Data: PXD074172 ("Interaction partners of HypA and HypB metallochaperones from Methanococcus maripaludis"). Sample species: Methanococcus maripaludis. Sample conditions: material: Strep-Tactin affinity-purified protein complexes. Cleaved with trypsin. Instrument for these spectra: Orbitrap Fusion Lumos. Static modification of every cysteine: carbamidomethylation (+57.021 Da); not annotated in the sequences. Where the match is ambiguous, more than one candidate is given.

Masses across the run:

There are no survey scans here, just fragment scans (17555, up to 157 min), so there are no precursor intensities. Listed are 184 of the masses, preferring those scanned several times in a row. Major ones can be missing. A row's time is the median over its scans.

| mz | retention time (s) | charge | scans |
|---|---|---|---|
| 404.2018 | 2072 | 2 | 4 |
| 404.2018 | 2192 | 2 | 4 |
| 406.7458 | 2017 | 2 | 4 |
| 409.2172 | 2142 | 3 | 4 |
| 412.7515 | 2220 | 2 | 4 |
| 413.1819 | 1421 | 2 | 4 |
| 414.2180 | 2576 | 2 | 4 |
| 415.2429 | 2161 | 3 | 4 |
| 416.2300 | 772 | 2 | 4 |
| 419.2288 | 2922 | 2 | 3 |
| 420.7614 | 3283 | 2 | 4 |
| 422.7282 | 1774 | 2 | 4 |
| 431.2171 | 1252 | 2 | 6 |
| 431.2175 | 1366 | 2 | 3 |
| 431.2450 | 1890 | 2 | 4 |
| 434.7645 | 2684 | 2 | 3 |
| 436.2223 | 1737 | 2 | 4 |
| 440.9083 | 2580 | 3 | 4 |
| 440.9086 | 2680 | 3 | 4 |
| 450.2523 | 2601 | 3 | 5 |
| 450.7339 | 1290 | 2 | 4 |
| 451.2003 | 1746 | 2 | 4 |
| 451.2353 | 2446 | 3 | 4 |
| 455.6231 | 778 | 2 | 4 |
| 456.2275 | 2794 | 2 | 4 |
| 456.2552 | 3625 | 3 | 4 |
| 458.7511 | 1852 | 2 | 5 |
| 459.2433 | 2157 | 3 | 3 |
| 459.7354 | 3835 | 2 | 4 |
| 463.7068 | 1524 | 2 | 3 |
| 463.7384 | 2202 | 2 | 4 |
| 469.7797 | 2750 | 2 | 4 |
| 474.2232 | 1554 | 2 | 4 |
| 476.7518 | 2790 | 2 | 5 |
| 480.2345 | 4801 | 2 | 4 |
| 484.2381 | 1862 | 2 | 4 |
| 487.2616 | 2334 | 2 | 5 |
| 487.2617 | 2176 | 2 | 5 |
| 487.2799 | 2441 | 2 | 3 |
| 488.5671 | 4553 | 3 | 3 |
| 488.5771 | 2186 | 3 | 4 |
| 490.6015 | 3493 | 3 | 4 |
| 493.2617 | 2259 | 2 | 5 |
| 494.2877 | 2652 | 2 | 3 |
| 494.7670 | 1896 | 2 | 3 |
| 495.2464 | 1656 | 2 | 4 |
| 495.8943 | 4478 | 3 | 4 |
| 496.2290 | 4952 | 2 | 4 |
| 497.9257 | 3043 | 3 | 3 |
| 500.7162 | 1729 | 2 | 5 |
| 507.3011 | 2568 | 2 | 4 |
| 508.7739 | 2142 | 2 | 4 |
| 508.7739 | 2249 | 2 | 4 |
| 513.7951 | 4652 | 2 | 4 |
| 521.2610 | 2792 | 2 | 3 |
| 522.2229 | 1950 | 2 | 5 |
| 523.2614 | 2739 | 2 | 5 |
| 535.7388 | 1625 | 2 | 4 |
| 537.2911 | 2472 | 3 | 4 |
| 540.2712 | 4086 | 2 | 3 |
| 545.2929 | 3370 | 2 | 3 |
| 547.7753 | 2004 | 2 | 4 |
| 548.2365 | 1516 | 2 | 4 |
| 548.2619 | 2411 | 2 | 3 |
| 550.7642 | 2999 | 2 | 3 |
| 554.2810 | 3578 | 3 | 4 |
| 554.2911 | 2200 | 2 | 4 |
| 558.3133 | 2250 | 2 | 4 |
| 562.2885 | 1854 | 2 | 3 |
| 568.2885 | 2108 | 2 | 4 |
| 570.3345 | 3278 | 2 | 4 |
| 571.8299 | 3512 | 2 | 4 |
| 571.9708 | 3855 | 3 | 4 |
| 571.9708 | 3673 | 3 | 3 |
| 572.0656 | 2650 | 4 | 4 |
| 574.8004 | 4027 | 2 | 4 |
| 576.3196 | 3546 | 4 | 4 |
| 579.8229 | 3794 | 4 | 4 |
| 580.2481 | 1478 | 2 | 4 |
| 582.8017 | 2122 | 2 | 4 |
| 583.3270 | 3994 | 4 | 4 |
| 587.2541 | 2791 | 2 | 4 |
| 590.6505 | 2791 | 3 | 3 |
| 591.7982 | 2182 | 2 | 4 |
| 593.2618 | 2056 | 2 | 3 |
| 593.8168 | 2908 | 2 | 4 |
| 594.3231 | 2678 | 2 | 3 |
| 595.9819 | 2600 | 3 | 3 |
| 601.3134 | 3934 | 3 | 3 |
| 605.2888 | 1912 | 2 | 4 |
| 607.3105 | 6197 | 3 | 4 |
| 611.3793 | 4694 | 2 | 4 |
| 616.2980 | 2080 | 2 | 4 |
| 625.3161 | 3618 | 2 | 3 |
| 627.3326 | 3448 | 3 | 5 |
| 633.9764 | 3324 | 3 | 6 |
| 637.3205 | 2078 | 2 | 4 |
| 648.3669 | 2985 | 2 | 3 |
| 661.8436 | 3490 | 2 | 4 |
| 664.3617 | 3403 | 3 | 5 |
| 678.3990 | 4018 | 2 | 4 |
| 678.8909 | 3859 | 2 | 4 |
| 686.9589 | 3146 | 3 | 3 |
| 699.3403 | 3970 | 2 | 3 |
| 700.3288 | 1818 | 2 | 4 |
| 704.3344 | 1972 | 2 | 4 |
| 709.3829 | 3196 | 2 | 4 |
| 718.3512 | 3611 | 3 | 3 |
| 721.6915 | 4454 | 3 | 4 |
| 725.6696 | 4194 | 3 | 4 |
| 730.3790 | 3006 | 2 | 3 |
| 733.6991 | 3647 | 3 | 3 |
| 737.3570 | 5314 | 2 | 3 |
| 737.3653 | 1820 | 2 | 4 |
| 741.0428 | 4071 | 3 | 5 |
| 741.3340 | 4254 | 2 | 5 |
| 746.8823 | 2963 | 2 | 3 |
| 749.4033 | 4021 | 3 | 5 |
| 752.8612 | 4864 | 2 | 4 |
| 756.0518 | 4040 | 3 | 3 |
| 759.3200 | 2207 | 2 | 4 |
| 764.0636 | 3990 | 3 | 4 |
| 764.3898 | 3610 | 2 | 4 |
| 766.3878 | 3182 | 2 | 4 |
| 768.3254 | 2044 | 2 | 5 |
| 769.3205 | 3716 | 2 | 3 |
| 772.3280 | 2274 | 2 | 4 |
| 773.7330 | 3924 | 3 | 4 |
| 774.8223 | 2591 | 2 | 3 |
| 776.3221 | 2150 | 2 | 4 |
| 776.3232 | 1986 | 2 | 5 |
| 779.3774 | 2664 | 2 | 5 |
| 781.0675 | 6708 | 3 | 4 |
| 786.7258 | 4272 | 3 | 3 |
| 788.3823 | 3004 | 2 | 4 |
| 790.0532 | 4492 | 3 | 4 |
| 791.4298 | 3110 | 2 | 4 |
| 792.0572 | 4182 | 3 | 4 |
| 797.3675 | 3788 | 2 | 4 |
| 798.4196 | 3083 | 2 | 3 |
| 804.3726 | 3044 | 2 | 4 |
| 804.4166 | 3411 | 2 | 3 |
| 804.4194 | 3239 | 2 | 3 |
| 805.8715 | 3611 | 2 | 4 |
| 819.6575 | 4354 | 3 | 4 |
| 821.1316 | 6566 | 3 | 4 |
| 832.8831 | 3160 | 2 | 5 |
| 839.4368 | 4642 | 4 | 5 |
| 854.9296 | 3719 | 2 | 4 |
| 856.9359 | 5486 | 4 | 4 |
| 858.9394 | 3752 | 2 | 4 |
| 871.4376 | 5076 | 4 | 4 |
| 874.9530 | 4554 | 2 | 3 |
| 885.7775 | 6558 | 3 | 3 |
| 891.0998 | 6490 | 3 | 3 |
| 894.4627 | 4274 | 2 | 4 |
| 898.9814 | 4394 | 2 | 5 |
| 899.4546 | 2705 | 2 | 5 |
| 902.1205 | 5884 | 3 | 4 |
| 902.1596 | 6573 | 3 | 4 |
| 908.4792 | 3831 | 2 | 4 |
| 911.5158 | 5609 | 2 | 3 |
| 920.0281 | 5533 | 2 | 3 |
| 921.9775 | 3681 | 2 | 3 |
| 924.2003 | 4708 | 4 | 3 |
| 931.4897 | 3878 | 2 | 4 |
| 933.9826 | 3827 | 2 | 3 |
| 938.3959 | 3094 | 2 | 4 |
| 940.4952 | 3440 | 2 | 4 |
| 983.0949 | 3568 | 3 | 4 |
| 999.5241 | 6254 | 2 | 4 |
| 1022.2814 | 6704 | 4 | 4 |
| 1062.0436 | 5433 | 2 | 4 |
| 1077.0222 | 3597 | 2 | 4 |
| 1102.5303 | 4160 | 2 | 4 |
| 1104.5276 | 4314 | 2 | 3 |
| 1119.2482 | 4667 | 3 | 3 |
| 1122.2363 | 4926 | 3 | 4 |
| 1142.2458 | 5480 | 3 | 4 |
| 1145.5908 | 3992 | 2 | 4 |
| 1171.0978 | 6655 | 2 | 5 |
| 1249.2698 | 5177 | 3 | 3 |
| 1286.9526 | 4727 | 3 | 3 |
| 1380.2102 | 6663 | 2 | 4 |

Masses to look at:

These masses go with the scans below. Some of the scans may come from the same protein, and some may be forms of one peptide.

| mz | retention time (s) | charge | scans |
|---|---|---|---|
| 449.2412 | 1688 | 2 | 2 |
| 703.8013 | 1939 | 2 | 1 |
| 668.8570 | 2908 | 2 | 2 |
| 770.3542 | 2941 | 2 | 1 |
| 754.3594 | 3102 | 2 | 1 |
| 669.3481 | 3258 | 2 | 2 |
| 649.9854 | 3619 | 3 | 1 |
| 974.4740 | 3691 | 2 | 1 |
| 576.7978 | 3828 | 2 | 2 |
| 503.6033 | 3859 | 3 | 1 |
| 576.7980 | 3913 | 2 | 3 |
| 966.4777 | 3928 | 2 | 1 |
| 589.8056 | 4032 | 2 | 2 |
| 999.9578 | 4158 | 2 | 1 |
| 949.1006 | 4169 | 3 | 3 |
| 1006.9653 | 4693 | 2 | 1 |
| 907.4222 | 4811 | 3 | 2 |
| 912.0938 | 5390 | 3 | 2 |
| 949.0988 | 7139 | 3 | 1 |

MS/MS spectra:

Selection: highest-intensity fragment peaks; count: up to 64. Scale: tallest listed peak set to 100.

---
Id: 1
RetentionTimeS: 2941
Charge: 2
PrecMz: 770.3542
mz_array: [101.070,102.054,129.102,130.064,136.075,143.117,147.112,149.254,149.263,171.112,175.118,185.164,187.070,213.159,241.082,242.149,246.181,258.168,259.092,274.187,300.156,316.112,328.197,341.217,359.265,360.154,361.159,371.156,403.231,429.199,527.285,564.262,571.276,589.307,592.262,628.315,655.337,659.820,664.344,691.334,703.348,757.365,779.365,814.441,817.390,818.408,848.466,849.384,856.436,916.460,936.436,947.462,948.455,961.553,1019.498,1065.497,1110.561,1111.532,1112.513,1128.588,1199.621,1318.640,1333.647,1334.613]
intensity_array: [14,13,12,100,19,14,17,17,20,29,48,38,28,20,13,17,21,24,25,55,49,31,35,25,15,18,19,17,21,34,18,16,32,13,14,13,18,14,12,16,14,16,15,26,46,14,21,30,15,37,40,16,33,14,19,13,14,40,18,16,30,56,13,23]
Fragment ions: no assignments
Sequences that fit: unidentified

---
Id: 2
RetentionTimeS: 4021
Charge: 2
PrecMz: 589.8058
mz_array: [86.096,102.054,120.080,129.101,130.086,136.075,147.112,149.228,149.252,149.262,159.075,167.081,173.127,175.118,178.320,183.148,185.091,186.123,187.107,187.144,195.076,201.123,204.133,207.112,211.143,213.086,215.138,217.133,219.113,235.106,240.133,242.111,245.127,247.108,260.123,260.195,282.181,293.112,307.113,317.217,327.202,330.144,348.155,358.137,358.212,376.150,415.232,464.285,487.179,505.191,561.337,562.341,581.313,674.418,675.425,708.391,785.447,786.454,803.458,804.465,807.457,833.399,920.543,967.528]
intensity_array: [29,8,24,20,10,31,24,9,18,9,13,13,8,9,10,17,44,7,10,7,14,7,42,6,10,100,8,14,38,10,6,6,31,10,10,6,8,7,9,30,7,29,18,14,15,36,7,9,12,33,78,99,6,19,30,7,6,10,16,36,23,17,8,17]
Fragment ions: 213.09 b2; 561.34 y5; 185.09 a2; 204.13 y2; 376.15 b3; 505.19 b4; 136.08 Y immonium; 245.13 internal PF; 317.22 y3; 86.10 L/I immonium; 147.11 y1; 120.08 F immonium; 129.10 y1-H2O; 674.42 y6; 348.16 a3; 183.15 internal IP-CO; 803.46 y7; 358.21 internal IPF; 358.14 b3-H2O; 195.08 b2-H2O; 217.13 internal PF-CO; 487.18 b4-H2O; 187.11 y2-NH3; 211.14 internal IP; 130.09 y1-NH3; 464.29 y4; 102.05 E immonium; 415.23 internal PFLG; 293.11 internal YE; 186.12 y2-H2O; 785.45 y7-H2O
Sequences that fit:
1. [+26.0157]-EGYEIPFLGK, high
Protein: S-layer protein (TIGR01564 family) (MMP0569, Q6LZQ5)

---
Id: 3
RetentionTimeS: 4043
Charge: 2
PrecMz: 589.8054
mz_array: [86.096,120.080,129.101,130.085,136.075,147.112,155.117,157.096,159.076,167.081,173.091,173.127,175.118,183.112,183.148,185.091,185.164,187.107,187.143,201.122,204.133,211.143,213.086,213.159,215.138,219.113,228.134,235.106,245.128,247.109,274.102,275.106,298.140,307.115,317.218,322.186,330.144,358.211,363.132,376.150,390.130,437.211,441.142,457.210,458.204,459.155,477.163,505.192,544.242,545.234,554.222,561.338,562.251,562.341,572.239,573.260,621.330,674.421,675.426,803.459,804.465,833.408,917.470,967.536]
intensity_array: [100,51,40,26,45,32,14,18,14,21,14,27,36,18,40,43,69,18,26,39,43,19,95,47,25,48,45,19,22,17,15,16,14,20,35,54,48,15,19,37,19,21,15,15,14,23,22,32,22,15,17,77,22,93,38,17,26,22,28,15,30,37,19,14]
Same precursor as scan 2 and at about the same time. The peaks in common include scan 2's b3, b4, y1, y2, y3, y5, y6 and y7.
Fragment ions: 86.10 L/I immonium; 213.09 b2; 561.34 y5; 120.08 F immonium; 136.08 Y immonium; 185.09 a2; 204.13 y2; 129.10 y1-H2O; 376.15 b3; 317.22 y3; 505.19 b4; 147.11 y1; 130.09 y1-NH3; 674.42 y6; 187.11 y2-NH3; 358.21 internal IPF; 803.46 y7
Sequences that fit:
1. [+26.0157]-EGYEIPFLGK, high
Protein: S-layer protein (TIGR01564 family) (MMP0569, Q6LZQ5)

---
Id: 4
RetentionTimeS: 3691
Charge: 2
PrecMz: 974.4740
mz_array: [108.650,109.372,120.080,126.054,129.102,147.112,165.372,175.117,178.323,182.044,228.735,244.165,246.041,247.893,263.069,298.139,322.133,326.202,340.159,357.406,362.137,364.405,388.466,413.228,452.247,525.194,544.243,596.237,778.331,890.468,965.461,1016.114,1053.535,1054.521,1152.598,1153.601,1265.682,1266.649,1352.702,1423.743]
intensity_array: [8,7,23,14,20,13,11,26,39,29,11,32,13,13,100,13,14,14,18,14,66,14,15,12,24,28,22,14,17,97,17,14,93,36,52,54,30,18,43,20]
Fragment ions: 263.07 b2; 890.47 y8; 1053.54 y9; 362.14 b3; 1153.60 y10 iso1; 1152.60 y10; 1352.70 y12; 1265.68 y11; 525.19 b4; 452.25 y4; 120.08 F immonium; 129.10 y1-H2O; 1423.74 y13; 340.16 internal PNQ; 778.33 b7-H2O; 965.46 p-H2O++; 596.24 b5; 298.14 b3-CH4SO; 147.11 y1
Sequences that fit:
1. DM[+15.9949]VYASIVYPNQVSAFK, very high
Protein: S-layer protein (TIGR01564 family) (MMP0569, Q6LZQ5)

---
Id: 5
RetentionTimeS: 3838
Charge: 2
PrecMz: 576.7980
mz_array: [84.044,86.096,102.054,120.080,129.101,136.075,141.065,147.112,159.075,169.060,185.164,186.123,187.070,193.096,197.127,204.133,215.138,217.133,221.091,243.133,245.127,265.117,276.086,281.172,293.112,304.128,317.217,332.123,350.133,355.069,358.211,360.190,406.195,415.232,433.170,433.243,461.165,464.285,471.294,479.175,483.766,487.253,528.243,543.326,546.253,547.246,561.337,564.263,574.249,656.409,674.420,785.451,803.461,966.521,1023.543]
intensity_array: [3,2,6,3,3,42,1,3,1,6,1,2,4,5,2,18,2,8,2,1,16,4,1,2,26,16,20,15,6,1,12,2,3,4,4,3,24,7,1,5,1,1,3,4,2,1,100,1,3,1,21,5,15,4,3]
Against scan 3, the neutral mass is about 26.01 Da lighter. Recurring here: that scan's y1, y2, y3, y5, y6 and y7. Moved by the same mass: scan 3's b2 to 187.07, b3 to 350.13, b4 to 479.18.
Fragment ions: 561.34 y5; 136.08 Y immonium; 293.11 internal YE; 461.17 b4-H2O; 674.42 y6; 317.22 y3; 204.13 y2; 245.13 internal PF; 332.12 b3-H2O; 803.46 y7; 358.21 internal IPF; 217.13 internal PF-CO; 464.29 y4; 350.13 b3; 169.06 b2-H2O; 102.05 a1; 785.45 y7-H2O; 479.18 b4; 193.10 internal GY-CO; 187.07 b2; 415.23 internal PFLG; 966.52 y8; 265.12 internal YE-CO; 84.04 E-H2O immonium; 1023.54 y9; 120.08 F immonium; 129.10 y1-H2O; 574.25 b5-H2O; 147.11 y1; 406.20 internal YEI; 86.10 L/I immonium; 186.12 y2-H2O; 215.14 internal EI-CO; 281.17 y5++; 221.09 internal GY; 487.25 internal EIPF; 159.08 a2; 483.77 y8++; 243.13 internal EI; 471.29 internal IPFL
Sequences that fit:
1. EGYEIPFLGK, very high
Protein: S-layer protein (TIGR01564 family) (MMP0569, Q6LZQ5)

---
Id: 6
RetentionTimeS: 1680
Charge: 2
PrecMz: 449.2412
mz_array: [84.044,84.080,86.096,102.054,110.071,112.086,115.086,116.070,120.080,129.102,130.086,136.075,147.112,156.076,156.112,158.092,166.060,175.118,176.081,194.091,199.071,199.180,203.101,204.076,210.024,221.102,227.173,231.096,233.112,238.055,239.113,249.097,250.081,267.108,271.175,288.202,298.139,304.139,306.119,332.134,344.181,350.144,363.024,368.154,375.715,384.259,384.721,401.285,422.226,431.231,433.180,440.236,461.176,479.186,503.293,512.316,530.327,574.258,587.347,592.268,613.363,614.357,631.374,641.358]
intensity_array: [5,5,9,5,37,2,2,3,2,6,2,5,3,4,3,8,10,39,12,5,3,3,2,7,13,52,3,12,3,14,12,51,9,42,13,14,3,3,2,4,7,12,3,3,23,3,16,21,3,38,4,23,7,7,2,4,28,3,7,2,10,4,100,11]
Fragment ions: 631.37 y5; 249.10 b2-H2O; 267.11 b2; 175.12 y1; 110.07 H immonium; 530.33 y4; 375.72 y6-H2O++; 440.24 p-H2O++; 401.29 y3; 384.72 y6++; 288.20 y2; 271.18 y2-NH3; 231.10 internal TE; 350.14 b3-H2O; 239.11 a2; 613.36 y5-H2O; 86.10 L/I immonium; 158.09 y1-NH3; 479.19 b4-H2O; 344.18 internal TEI; 84.04 E-H2O immonium; 102.05 a1; 512.32 y4-H2O; 368.15 b3; 384.26 y3-NH3; 199.18 internal IL-CO; 227.17 internal IL; 592.27 b5-H2O; 112.09 R-NH3 immonium; 203.10 internal TE-CO
Sequences that fit:
1. EHTEILR, very high
Protein: S-layer protein (TIGR01564 family) (MMP0569, Q6LZQ5)

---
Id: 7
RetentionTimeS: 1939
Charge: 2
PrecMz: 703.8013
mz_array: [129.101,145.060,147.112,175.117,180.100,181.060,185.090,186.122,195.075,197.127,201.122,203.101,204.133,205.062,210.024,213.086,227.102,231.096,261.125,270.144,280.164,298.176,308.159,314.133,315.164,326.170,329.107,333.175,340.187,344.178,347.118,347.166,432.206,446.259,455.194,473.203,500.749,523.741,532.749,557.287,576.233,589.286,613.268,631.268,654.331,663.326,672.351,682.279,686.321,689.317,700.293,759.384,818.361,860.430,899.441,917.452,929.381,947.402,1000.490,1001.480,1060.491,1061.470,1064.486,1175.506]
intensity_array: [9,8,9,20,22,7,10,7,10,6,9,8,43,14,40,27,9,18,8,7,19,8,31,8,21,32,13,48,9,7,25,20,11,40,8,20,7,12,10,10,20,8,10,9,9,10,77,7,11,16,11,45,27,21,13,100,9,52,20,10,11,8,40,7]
Fragment ions: 947.40 y8; 818.36 y7; 347.12 b4; 347.17 y3; 175.12 y1; 576.23 y5; 689.32 y6; 329.11 b4-H2O; 1060.49 y9; 929.38 y8-H2O; 145.06 b2; 1175.51 y10
Sequences that fit:
1. SGSDIEEINDGDR, very high
Protein: S-layer protein (TIGR01564 family) (MMP0569, Q6LZQ5)

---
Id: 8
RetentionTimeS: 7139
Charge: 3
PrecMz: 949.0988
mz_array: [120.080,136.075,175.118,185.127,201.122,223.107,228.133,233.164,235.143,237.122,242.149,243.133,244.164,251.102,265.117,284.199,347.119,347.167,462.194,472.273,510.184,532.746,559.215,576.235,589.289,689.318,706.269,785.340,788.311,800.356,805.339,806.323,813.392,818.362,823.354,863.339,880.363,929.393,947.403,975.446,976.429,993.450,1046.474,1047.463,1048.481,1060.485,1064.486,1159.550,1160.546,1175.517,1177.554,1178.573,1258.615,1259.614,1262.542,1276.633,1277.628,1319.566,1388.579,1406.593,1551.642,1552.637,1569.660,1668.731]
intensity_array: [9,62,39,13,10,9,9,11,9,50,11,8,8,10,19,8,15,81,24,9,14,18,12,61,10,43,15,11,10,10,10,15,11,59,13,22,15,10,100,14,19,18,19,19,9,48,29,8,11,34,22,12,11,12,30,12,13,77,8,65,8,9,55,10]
Against scan 7, this peptide measures about 1438.69 Da heavier. Recurring here: scan 7's y1, y3, y5, y6, y7, y8, y9 and y10.
Fragment ions: 947.40 y8; 347.17 y3; 1319.57 y12; 1406.59 y13; 136.08 Y immonium; 576.24 y5; 818.36 y7; 1569.66 y14; 237.12 a2; 1060.49 y9; 689.32 y6; 175.12 y1; 1175.52 y10; 1262.54 y11; 1064.49 b10; 462.19 y4; 1177.55 b11; 863.34 b8-NH3; 1046.47 b10-H2O; 1047.46 b10-NH3; 265.12 b2; 976.43 b9-NH3; 993.45 b9; 880.36 b8; 706.27 b6-H2O; 806.32 b7-NH3; 347.12 internal SGSD; 975.45 b9-H2O; 185.13 internal IA; 823.35 b7; 1277.63 b12 iso1; 559.22 y5-NH3; 1276.63 b12; 1259.61 b12-NH3; 1160.55 b11-NH3; 242.15 internal GIA; 785.34 y14++; 1258.62 b12-H2O; 805.34 b7-H2O; 201.12 internal TV; 1668.73 y15; 800.36 y7-H2O; 929.39 y8-H2O; 251.10 internal YS; 228.13 internal IN; 1552.64 y14-NH3; 223.11 internal YS-CO; 1159.55 b11-H2O; 1551.64 y14-H2O; 1388.58 y13-H2O; 243.13 internal IE
Sequences that fit:
1. TYEDNTVGIALVYSGSDIEEINDGDR, very high
Protein: S-layer protein (TIGR01564 family) (MMP0569, Q6LZQ5)

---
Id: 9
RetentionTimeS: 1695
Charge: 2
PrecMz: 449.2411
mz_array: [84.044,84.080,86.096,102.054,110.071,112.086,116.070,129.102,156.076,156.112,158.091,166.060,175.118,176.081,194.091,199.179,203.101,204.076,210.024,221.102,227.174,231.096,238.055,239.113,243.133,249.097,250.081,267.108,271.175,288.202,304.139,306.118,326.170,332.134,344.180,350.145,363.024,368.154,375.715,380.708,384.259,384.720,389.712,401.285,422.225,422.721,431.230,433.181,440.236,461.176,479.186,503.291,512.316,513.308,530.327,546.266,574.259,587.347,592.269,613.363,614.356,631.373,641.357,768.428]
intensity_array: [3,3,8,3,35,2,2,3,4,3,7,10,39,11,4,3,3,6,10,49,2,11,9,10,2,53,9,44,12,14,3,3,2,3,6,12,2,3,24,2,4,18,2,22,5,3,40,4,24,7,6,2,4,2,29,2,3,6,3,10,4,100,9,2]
The same precursor as scan 6 and at about the same time. The peaks in common include that scan's b2, b3, y1, y2, y3, y4, y5 and y6++.
Fragment ions: 631.37 y5; 249.10 b2-H2O; 267.11 b2; 175.12 y1; 110.07 H immonium; 530.33 y4; 375.72 y6-H2O++; 440.24 p-H2O++; 401.29 y3; 384.72 y6++; 288.20 y2; 271.18 y2-NH3; 350.15 b3-H2O; 231.10 internal TE; 239.11 a2; 613.36 y5-H2O; 86.10 L/I immonium; 158.09 y1-NH3; 479.19 b4-H2O; 344.18 internal TEI; 512.32 y4-H2O; 384.26 y3-NH3; 84.04 E-H2O immonium; 592.27 b5-H2O; 203.10 internal TE-CO; 102.05 a1; 368.15 b3; 199.18 internal IL-CO; 243.13 internal EI; 227.17 internal IL; 112.09 R-NH3 immonium; 768.43 y6; 326.17 internal TEI-H2O
Sequences that fit:
1. EHTEILR, very high
Protein: S-layer protein (TIGR01564 family) (MMP0569, Q6LZQ5)

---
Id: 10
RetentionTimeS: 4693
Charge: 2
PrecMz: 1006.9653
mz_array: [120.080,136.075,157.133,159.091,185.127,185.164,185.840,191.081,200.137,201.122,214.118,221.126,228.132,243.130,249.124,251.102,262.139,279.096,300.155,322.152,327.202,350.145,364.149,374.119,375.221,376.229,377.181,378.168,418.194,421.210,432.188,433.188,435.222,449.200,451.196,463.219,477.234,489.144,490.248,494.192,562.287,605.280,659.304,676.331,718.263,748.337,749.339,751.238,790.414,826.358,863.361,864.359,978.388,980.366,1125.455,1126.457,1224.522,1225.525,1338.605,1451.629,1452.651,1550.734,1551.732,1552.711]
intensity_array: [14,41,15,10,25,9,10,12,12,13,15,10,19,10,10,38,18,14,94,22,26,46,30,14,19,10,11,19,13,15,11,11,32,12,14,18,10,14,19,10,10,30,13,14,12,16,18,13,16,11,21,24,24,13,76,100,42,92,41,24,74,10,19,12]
Fragment ions: 1126.46 y9 iso1; 300.16 b3; 1125.46 y9; 1224.52 y10; 136.08 Y immonium; 435.22 a4; 605.28 y5; 327.20 internal VNL; 185.13 b2; 1451.63 y12; 978.39 y8; 863.36 y7; 378.17 internal DYV; 375.22 y3; 490.25 y4; 463.22 b4; 262.14 y2; 748.34 y6; 157.13 a2; 489.14 internal DDE[+14.0157]D; 120.08 F immonium; 676.33 b6; 374.12 internal DDE[+14.0157]; 659.30 b6-NH3; 449.20 internal ADYV; 377.18 internal YVN; 1550.73 y13; 562.29 b5
Sequences that fit:
1. IADYVNLVFDDE[+14.0157]DDLDK, high
Protein: S-layer protein (TIGR01564 family) (MMP0569, Q6LZQ5)

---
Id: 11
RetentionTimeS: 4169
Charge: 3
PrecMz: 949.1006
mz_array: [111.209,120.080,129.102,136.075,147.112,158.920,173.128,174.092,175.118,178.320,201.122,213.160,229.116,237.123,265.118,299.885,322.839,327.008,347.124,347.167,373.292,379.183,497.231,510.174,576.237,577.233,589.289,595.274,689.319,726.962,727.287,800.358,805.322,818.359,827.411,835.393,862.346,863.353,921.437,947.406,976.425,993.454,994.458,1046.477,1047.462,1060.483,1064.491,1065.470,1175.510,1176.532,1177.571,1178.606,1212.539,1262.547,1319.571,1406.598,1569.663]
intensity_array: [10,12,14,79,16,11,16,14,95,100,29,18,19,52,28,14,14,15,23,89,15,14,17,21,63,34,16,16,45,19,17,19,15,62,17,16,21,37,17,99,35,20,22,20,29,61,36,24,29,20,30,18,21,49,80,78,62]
Same precursor as scan 8, but 50 min earlier. The peaks in common include that scan's y7, y8, y9, y10, y11, y12, y13 and y14.
Fragment ions: 947.41 y8; 175.12 y1; 347.17 y3; 1319.57 y12; 136.08 Y immonium; 1406.60 y13; 576.24 y5; 818.36 y7; 1569.66 y14; 1060.48 y9; 237.12 a2; 1262.55 y11; 689.32 y6; 1064.49 b10; 976.43 b9-NH3; 1177.57 b11; 201.12 internal TV; 1175.51 y10; 1047.46 b10-NH3; 265.12 b2; 994.46 b9 iso1; 862.35 b8-H2O; 1046.48 b10-H2O; 993.45 b9; 800.36 y7-H2O; 229.12 internal DI; 213.16 internal LV; 173.13 internal TV-CO
Sequences that fit:
1. TYEDNTVGIALVYSGSDIEEINDGDR, very high
Protein: S-layer protein (TIGR01564 family) (MMP0569, Q6LZQ5)

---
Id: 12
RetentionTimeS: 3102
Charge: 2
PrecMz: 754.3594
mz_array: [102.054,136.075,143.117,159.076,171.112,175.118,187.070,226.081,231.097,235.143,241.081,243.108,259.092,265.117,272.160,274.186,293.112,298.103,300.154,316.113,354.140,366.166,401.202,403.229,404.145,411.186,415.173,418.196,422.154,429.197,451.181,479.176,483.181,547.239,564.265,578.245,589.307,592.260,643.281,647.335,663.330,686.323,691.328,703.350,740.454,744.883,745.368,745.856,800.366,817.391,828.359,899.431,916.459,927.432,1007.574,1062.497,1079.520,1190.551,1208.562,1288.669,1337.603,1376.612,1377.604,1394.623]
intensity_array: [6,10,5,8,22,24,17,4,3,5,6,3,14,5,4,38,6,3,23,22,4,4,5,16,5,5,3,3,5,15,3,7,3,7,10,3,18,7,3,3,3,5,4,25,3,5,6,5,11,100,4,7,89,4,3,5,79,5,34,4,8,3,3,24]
Fragment ions: 817.39 y6; 916.46 y7; 1079.52 y8; 274.19 y2; 1208.56 y9; 703.35 y5; 1394.62 y11; 175.12 y1; 300.15 b3; 316.11 internal GEE; 171.11 b2; 589.31 y4; 187.07 internal GE; 403.23 y3; 429.20 b4; 259.09 internal EE; 800.37 y6-NH3; 136.08 Y immonium; 564.27 a5; 1337.60 y10; 159.08 internal GE-CO; 899.43 y7-NH3; 479.18 internal GEEY; 592.26 b5; 102.05 E immonium; 241.08 internal EE-H2O; 293.11 internal EY; 265.12 internal EY-CO; 1190.55 y9-H2O; 401.20 a4; 411.19 b4-H2O; 422.15 internal EEY; 143.12 a2; 686.32 y5-NH3; 1062.50 y8-NH3; 404.15 internal EEY-H2O; 272.16 a3; 691.33 b6; 415.17 internal NNW; 231.10 internal EE-CO; 1377.60 y11-NH3; 298.10 internal GEE-H2O; 663.33 a6; 1376.61 y11-H2O
Sequences that fit:
1. LGEEYVNNWEVR, very high
Protein: S-layer protein (TIGR01564 family) (MMP0569, Q6LZQ5)

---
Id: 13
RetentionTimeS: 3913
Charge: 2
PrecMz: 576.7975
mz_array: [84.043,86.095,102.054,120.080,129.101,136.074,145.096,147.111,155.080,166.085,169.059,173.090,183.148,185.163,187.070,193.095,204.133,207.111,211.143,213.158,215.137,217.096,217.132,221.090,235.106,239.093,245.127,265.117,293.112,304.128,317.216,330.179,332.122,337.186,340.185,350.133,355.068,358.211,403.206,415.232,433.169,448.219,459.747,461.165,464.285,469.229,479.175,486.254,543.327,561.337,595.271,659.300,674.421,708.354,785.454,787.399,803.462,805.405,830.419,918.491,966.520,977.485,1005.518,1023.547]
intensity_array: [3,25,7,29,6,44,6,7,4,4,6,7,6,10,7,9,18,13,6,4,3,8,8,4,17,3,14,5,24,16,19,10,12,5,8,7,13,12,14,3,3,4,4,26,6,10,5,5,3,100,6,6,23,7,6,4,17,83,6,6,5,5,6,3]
Same precursor as scan 5. Recurring here: scan 5's y2, y3, y4, y5, y6, y7, y8 and y9.
Fragment ions: 561.34 y5; 136.07 Y immonium; 120.08 F immonium; 461.17 b4-H2O; 86.10 L/I immonium; 293.11 internal YE; 674.42 y6; 317.22 y3; 204.13 y2; 803.46 y7; 245.13 internal PF; 358.21 internal IPF; 332.12 b3-H2O; 193.10 internal GY-CO; 340.19 internal EIP; 217.13 internal PF-CO; 187.07 b2; 147.11 y1; 350.13 b3; 102.05 a1; 169.06 b2-H2O; 464.29 y4; 183.15 internal IP-CO; 785.45 y7-H2O; 129.10 y1-H2O; 211.14 internal IP; 265.12 internal YE-CO; 479.18 b4; 966.52 y8; 221.09 internal GY; 415.23 internal PFLG; 1023.55 y9; 84.04 E-H2O immonium
Sequences that fit:
1. EGYEIPFLGK, very high
Protein: S-layer protein (TIGR01564 family) (MMP0569, Q6LZQ5)

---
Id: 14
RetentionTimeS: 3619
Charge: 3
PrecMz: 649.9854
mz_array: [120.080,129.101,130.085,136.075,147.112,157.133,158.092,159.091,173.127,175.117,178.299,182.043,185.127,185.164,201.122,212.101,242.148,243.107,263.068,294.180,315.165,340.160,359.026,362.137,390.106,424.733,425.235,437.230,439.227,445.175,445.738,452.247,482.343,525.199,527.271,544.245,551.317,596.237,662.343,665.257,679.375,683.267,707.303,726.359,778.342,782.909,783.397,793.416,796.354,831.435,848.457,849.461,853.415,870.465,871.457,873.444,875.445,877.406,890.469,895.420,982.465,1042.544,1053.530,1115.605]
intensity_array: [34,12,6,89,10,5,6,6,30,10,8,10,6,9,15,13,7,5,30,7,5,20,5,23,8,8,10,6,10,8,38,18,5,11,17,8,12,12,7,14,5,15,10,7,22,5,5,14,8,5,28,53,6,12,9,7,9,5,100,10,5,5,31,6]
The same neutral mass as scan 4, at another charge. The peaks in common include scan 4's b2, b3, b4, b5, y1, y4, y8 and y9.
Fragment ions: 890.47 y8; 136.08 Y immonium; 445.74 y8++; 120.08 F immonium; 1053.53 y9; 263.07 b2; 173.13 internal SI-CO; 362.14 b3; 778.34 b7-H2O; 340.16 internal PNQ; 452.25 y4; 527.27 y9++; 683.27 b6; 201.12 internal SI; 793.42 y7; 665.26 b6-H2O; 212.10 internal PN; 596.24 b5; 551.32 y5; 129.10 y1-H2O; 525.20 b4; 895.42 b8; 147.11 y1; 439.23 internal PNQV; 796.35 b7; 662.34 y6-NH3; 873.44 y8-NH3; 294.18 y2; 130.09 y1-NH3; 437.23 y8-NH3++; 243.11 internal NQ; 877.41 b8-H2O; 679.38 y6; 315.17 internal QVS
Sequences that fit:
1. DM[+15.9949]VYASIVYPNQVSAFK, very high
Protein: S-layer protein (TIGR01564 family) (MMP0569, Q6LZQ5)

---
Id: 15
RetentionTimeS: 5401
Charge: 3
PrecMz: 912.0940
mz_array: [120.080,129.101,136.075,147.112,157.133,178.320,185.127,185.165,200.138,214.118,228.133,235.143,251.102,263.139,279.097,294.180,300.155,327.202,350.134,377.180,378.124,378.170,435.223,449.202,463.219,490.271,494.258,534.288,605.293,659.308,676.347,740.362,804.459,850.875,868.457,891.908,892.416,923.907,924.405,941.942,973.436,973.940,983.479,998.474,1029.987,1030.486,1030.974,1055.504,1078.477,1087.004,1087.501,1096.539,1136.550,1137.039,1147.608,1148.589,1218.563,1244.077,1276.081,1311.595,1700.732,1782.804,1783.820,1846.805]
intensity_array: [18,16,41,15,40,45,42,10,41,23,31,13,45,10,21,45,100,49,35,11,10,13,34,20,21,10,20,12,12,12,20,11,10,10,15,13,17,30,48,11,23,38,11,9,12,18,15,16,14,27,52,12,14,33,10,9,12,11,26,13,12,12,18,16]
Fragment ions: no assignments
Sequences that fit: none found

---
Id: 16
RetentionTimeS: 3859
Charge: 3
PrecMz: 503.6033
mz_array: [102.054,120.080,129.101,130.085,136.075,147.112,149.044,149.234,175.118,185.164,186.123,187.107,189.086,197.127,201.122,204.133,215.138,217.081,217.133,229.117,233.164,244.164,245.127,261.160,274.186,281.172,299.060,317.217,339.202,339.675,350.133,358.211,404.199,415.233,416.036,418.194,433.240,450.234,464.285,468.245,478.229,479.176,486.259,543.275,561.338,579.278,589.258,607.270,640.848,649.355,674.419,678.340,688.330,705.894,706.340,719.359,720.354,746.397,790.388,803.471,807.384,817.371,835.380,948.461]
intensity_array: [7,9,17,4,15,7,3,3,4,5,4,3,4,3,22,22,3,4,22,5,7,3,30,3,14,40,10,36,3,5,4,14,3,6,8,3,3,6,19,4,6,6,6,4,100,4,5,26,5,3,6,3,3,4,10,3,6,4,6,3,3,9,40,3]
Relative to scan 5, this peptide measures about 356.21 Da heavier. Shared peaks include scan 5's y1, y2, y3, y4, y5, y5++, y6 and y7. Shifted by that mass: that scan's b2 to 543.28 (b5 here), b3 to 706.34 (b6 here), b4 to 835.38 (b7 here).
Fragment ions: 561.34 y5; 281.17 y5++; 835.38 b7; 317.22 y3; 245.13 internal PF; 217.13 internal PF-CO; 201.12 a2; 204.13 y2; 464.29 y4; 129.10 y1-H2O; 136.08 Y immonium; 358.21 internal IPF; 706.34 b6; 817.37 b7-H2O; 120.08 F immonium; 147.11 y1; 233.16 internal FL-CO; 102.05 E immonium; 479.18 internal EGYE; 674.42 y6; 478.23 internal KEGY; 486.26 b4; 415.23 internal PFLG; 229.12 b2; 640.85 y11++; 350.13 internal EGY; 543.28 b5; 130.09 y1-NH3; 186.12 y2-H2O; 468.25 b4-H2O; 688.33 b6-H2O; 948.46 b8; 803.47 y7; 339.20 b3-H2O; 261.16 internal FL; 187.11 y2-NH3; 418.19 b7++; 678.34 a6; 807.38 a7
Sequences that fit:
1. DLKEGYEIPFLGK, very high
Protein: S-layer protein (TIGR01564 family) (MMP0569, Q6LZQ5)

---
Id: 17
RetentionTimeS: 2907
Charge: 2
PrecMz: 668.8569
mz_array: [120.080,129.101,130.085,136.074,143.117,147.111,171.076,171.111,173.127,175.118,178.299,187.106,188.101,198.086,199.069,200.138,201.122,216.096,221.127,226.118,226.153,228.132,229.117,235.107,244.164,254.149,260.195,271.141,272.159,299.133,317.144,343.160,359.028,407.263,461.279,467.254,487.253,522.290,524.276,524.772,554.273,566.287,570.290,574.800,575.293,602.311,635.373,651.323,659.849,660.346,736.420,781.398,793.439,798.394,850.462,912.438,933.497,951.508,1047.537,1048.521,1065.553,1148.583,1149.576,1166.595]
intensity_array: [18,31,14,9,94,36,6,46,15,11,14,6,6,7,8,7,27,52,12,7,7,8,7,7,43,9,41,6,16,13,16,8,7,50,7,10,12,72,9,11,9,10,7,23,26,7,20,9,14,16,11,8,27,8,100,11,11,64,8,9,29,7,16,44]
Fragment ions: 850.46 y8; 143.12 a2; 522.29 y4; 951.51 y9; 216.10 internal TN; 407.26 y3; 171.11 b2; 1166.60 y11; 244.16 a3; 260.20 y2; 147.11 y1; 129.10 y1-H2O; 1065.55 y10; 793.44 y7; 201.12 internal VT; 575.29 y11-NH3++; 574.80 y11-H2O++; 635.37 y5; 120.08 F immonium; 272.16 b3; 660.35 p-NH3++; 1149.58 y11-NH3; 317.14 internal TNT; 173.13 internal VT-CO; 659.85 p-H2O++; 130.09 y1-NH3; 299.13 internal TNT-H2O; 487.25 b5; 933.50 y9-H2O; 912.44 b10-H2O; 736.42 y6; 467.25 y9-H2O++; 254.15 b3-H2O; 524.28 y10-H2O++; 1048.52 y10-NH3; 1047.54 y10-H2O; 798.39 b9-NH3; 198.09 internal TN-H2O; 229.12 internal ID; 1148.58 y11-H2O; 188.10 internal TN-CO
Sequences that fit:
1. AVTNTGGTIDFLK, very high
Protein: S-layer protein (TIGR01564 family) (MMP0569, Q6LZQ5)

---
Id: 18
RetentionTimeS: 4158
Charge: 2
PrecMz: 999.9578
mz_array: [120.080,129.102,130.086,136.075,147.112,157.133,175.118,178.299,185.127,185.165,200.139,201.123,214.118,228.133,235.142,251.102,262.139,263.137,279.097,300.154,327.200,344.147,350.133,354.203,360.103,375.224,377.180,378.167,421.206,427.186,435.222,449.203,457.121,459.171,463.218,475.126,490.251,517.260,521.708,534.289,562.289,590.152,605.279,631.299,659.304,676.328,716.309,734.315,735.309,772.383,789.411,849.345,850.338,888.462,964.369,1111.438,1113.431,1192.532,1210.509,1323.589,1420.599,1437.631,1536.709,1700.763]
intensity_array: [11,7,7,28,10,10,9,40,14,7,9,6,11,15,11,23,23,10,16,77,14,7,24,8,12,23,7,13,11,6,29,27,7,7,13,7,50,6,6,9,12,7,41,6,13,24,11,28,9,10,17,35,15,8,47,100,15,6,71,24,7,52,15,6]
Relative to scan 10, this peptide measures about 14.01 Da lighter. Recurring here: that scan's b3, b4, b5, b6, y2, y3, y4 and y5. Shifted by that mass: that scan's y6 to 734.32, y7 to 849.35, y8 to 964.37, y9 to 1111.44, y10 to 1210.51.
Fragment ions: 1111.44 y9; 300.15 b3; 1210.51 y10; 1437.63 y12; 490.25 y4; 964.37 y8; 605.28 y5; 849.35 y7; 435.22 a4; 136.08 Y immonium; 734.32 y6; 449.20 internal ADYV; 676.33 b6; 1323.59 y11; 350.13 internal ADY; 262.14 y2; 251.10 internal DY-CO; 375.22 y3; 789.41 b7; 279.10 internal DY; 228.13 internal NL; 1536.71 y13; 327.20 internal VNL; 185.13 b2; 463.22 b4; 659.30 b6-NH3; 378.17 internal DYV; 360.10 internal DDE; 562.29 b5; 214.12 internal VN; 235.14 internal YV-CO; 716.31 y6-H2O; 120.08 F immonium; 147.11 y1; 772.38 b7-NH3; 157.13 a2; 263.14 internal YV; 534.29 a5; 200.14 internal NL-CO; 475.13 internal DDED; 129.10 y1-H2O; 459.17 internal DDLD; 377.18 internal YVN; 1420.60 y12-NH3; 130.09 y1-NH3; 344.15 internal DDL
Sequences that fit:
1. IADYVNLVFDDEDDLDK, very high
Protein: S-layer protein (TIGR01564 family) (MMP0569, Q6LZQ5)

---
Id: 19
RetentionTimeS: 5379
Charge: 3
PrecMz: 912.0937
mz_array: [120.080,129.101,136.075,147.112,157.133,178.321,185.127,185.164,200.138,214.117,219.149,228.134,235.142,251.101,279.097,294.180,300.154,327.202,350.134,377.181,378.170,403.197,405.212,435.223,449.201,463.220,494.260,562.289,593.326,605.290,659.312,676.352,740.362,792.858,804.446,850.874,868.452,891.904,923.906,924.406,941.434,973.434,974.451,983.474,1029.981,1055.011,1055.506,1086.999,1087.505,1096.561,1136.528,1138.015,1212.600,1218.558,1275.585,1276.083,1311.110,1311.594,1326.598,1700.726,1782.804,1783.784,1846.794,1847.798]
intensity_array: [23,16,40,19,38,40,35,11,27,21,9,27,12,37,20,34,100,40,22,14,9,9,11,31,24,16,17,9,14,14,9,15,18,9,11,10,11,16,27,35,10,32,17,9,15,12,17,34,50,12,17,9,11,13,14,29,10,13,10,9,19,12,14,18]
Fragment ions: no assignments
Sequences that fit: no confident match

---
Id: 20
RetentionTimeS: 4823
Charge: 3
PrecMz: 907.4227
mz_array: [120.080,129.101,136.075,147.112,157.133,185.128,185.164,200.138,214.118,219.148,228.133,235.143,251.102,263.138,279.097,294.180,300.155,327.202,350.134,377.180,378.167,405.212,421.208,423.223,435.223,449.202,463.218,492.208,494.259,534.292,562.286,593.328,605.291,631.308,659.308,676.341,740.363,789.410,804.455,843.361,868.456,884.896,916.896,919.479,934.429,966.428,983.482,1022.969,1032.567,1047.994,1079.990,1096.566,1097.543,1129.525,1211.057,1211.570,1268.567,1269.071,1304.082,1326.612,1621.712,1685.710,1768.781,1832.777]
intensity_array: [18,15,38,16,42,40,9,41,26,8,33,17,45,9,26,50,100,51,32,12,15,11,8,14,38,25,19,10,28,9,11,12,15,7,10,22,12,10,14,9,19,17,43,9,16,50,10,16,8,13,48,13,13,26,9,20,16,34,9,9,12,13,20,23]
Relative to scan 18, this peptide measures about 721.35 Da heavier. The peaks in common include that scan's b2, b3, b4, b5, b7 and y1. Shifted by that mass: that scan's y2 to 983.48 (y8 here), y3 to 1096.57 (y9 here), y5 to 1326.61 (y11 here), y8 to 1685.71 (y14 here), y9 to 1832.78 (y15 here).
Fragment ions: 300.16 b3; 327.20 internal VNL; 966.43 y16++; 294.18 y2; 1079.99 y18++; 251.10 internal DY-CO; 916.90 y15++; 157.13 a2; 200.14 internal NL-CO; 185.13 b2; 136.08 Y immonium; 435.22 a4; 1269.07 y21++ iso1; 228.13 internal NL; 350.13 internal ADY; 494.26 y4; 279.10 internal DY; 1129.53 y19++; 214.12 internal VN; 449.20 internal ADYV; 1832.78 y15; 1211.57 y20++ iso1; 1768.78 y15-CH4SO; 463.22 b4; 868.46 y7; 120.08 F immonium; 235.14 internal YV-CO; 884.90 y15-CH4SO++; 1268.57 y21++; 934.43 y16-CH4SO++; 1022.97 y17++; 147.11 y1; 129.10 y1-H2O; 378.17 internal DYV; 423.22 y3; 804.46 y7-CH4SO; 1047.99 y18-CH4SO++; 1685.71 y14; 1096.57 y9; 740.36 y6; 377.18 internal YVN; 593.33 y5; 1621.71 y14-CH4SO; 562.29 b5; 405.21 y3-H2O; 492.21 internal DYVN; 983.48 y8; 659.31 b6-NH3; 789.41 b7; 1326.61 y11; 1211.06 y20++; 263.14 internal YV; 1304.08 y22++; 534.29 a5; 843.36 y14++; 919.48 y8-CH4SO; 1032.57 y9-CH4SO
Sequences that fit:
1. IADYVNLVFDDEDDLDKM[+15.9949]VAEFK, very high
Protein: S-layer protein (TIGR01564 family) (MMP0569, Q6LZQ5)

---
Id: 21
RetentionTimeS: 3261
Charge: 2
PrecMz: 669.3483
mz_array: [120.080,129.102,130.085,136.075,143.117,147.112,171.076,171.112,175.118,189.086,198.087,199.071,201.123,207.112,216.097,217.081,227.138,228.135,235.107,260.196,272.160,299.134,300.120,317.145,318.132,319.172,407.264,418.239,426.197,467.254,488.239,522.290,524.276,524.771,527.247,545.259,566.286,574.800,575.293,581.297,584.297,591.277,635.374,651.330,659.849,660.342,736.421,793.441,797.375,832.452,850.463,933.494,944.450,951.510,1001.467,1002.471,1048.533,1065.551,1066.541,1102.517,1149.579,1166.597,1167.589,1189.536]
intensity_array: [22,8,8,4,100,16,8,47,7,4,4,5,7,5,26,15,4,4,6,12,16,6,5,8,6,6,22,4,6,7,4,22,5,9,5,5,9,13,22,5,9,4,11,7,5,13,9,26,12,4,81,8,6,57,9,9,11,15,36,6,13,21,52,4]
Against scan 17, this peptide measures about 0.98 Da heavier. Shared peaks include scan 17's y2, y3, y4, y5, y6, y7, y8 and y9. Moved by the same mass: that scan's y10 to 1066.54, y11 to 1167.59.
Fragment ions: 143.12 a2; 850.46 y8; 951.51 y9; 1167.59 y11; 171.11 b2; 1066.54 y10; 216.10 internal TGG; 793.44 y7; 120.08 F immonium; 575.29 y11-H2O++; 522.29 y4; 407.26 y3; 147.11 y1; 272.16 b3; 217.08 internal TN[+0.9840]; 660.34 p-H2O++; 1149.58 y11-H2O; 260.20 y2; 1048.53 y10-H2O; 635.37 y5; 584.30 y11++; 524.77 y10-H2O++; 736.42 y6; 129.10 y1-H2O; 130.09 y1-NH3; 317.15 internal TGGT; 933.49 y9-H2O; 201.12 internal VT; 467.25 y9-H2O++; 199.07 internal TN[+0.9840]-H2O; 545.26 b6; 527.25 b6-H2O; 189.09 internal TN[+0.9840]-CO; 198.09 internal TGG-H2O; 832.45 y8-H2O
Sequences that fit:
1. AVTN[+0.9840]TGGTIDFLK, very high
Protein: S-layer protein (TIGR01564 family) (MMP0569, Q6LZQ5)

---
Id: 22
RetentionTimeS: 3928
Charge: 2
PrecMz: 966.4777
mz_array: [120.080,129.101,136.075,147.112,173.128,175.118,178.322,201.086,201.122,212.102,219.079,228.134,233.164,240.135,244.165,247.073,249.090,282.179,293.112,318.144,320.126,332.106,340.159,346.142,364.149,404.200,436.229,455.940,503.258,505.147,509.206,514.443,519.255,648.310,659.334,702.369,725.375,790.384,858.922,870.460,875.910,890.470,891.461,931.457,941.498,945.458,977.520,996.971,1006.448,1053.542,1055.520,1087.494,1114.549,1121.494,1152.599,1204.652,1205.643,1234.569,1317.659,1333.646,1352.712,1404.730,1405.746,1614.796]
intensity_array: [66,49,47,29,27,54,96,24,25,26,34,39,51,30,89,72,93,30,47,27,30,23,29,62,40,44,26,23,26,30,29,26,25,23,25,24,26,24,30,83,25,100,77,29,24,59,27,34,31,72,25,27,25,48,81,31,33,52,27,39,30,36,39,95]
Relative to scan 4, this peptide measures about 15.99 Da lighter. Shared peaks include scan 4's y1, y8, y9, y10 and y12. Moved by the same mass: scan 4's b2 to 247.07, b3 to 346.14, b4 to 509.21.
Fragment ions: 890.47 y8; 1152.60 y10; 247.07 b2; 1053.54 y9; 120.08 F immonium; 346.14 b3; 129.10 y1-H2O; 136.08 Y immonium; 1405.75 y13-H2O; 219.08 a2; 1352.71 y12; 147.11 y1; 340.16 internal PNQ; 509.21 b4; 318.14 a3
Sequences that fit:
1. DMVYASIVYPNQVSAFK, very high
Protein: S-layer protein (TIGR01564 family) (MMP0569, Q6LZQ5)

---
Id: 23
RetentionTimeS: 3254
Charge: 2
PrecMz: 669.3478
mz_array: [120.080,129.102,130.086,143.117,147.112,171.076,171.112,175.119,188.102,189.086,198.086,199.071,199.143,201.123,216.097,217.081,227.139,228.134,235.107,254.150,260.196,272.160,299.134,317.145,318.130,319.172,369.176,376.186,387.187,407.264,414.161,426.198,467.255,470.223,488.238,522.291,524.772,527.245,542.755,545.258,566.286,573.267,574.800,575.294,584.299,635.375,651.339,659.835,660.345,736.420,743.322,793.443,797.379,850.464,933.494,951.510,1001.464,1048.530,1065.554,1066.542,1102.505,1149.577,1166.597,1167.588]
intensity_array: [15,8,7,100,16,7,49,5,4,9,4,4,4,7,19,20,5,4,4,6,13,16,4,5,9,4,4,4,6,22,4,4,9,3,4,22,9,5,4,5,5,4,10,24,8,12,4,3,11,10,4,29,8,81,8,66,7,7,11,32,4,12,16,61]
The same precursor as scan 21 and at about the same time. The peaks in common include scan 21's y5, y6, y7, y8, y9, y10, y11 and y11++.
Fragment ions: 143.12 a2; 850.46 y8; 951.51 y9; 1167.59 y11; 171.11 b2; 1066.54 y10; 793.44 y7; 575.29 y11-H2O++; 522.29 y4; 407.26 y3; 217.08 internal TN[+0.9840]; 216.10 internal TGG; 272.16 b3; 147.11 y1; 120.08 F immonium; 260.20 y2; 1149.58 y11-H2O; 635.38 y5; 660.35 p-H2O++; 736.42 y6; 318.13 internal TN[+0.9840]T; 524.77 y10-H2O++; 189.09 internal TN[+0.9840]-CO; 467.26 y9-H2O++; 584.30 y11++; 933.49 y9-H2O; 129.10 y1-H2O; 1048.53 y10-H2O; 201.12 internal VT; 130.09 y1-NH3; 387.19 b4; 254.15 b3-H2O; 527.25 b6-H2O; 317.15 internal TGGT; 545.26 b6; 369.18 b4-H2O; 488.24 b5; 199.07 internal TN[+0.9840]-H2O; 376.19 internal IDF; 198.09 internal TGG-H2O; 470.22 b5-H2O
Sequences that fit:
1. AVTN[+0.9840]TGGTIDFLK, very high
Protein: S-layer protein (TIGR01564 family) (MMP0569, Q6LZQ5)

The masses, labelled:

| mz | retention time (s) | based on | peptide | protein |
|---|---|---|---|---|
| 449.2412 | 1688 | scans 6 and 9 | EHTEILR | S-layer protein (TIGR01564 family) (Q6LZQ5) |
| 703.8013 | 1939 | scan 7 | SGSDIEEINDGDR | S-layer protein (TIGR01564 family) (Q6LZQ5) |
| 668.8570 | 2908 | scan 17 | AVTNTGGTIDFLK | S-layer protein (TIGR01564 family) (Q6LZQ5) |
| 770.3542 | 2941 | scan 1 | unknown | - |
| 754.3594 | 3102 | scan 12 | LGEEYVNNWEVR | S-layer protein (TIGR01564 family) (Q6LZQ5) |
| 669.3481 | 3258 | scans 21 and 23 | AVTN[+0.9840]TGGTIDFLK | S-layer protein (TIGR01564 family) (Q6LZQ5) |
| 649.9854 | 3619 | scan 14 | DM[+15.9949]VYASIVYPNQVSAFK | S-layer protein (TIGR01564 family) (Q6LZQ5) |
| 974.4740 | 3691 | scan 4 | DM[+15.9949]VYASIVYPNQVSAFK | S-layer protein (TIGR01564 family) (Q6LZQ5) |
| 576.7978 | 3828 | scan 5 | EGYEIPFLGK | S-layer protein (TIGR01564 family) (Q6LZQ5) |
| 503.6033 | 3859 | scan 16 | DLKEGYEIPFLGK | S-layer protein (TIGR01564 family) (Q6LZQ5) |
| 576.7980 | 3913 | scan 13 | EGYEIPFLGK | S-layer protein (TIGR01564 family) (Q6LZQ5) |
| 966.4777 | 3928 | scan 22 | DMVYASIVYPNQVSAFK | S-layer protein (TIGR01564 family) (Q6LZQ5) |
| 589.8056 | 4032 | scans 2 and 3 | [+26.0157]-EGYEIPFLGK | S-layer protein (TIGR01564 family) (Q6LZQ5) |
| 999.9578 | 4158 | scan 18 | IADYVNLVFDDEDDLDK | S-layer protein (TIGR01564 family) (Q6LZQ5) |
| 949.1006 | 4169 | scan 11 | TYEDNTVGIALVYSGSDIEEINDGDR | S-layer protein (TIGR01564 family) (Q6LZQ5) |
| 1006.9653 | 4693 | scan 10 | IADYVNLVFDDE[+14.0157]DDLDK | S-layer protein (TIGR01564 family) (Q6LZQ5) |
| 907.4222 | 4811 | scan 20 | IADYVNLVFDDEDDLDKM[+15.9949]VAEFK | S-layer protein (TIGR01564 family) (Q6LZQ5) |
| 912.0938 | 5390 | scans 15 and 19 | unknown | - |
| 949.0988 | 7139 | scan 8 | TYEDNTVGIALVYSGSDIEEINDGDR | S-layer protein (TIGR01564 family) (Q6LZQ5) |

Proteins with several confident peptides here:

- Scans 2, 3, 4, 5, 6, 7, 8, 9, 10, 11, 12, 13, 14, 16, 17, 18, 20, 21, 22 and 23: 10 peptides of S-layer protein (TIGR01564 family) (MMP0569, Q6LZQ5). These scans cover residues 203-219, 223-235, 300-306, 349-399 and 402-424 of its 528 residues.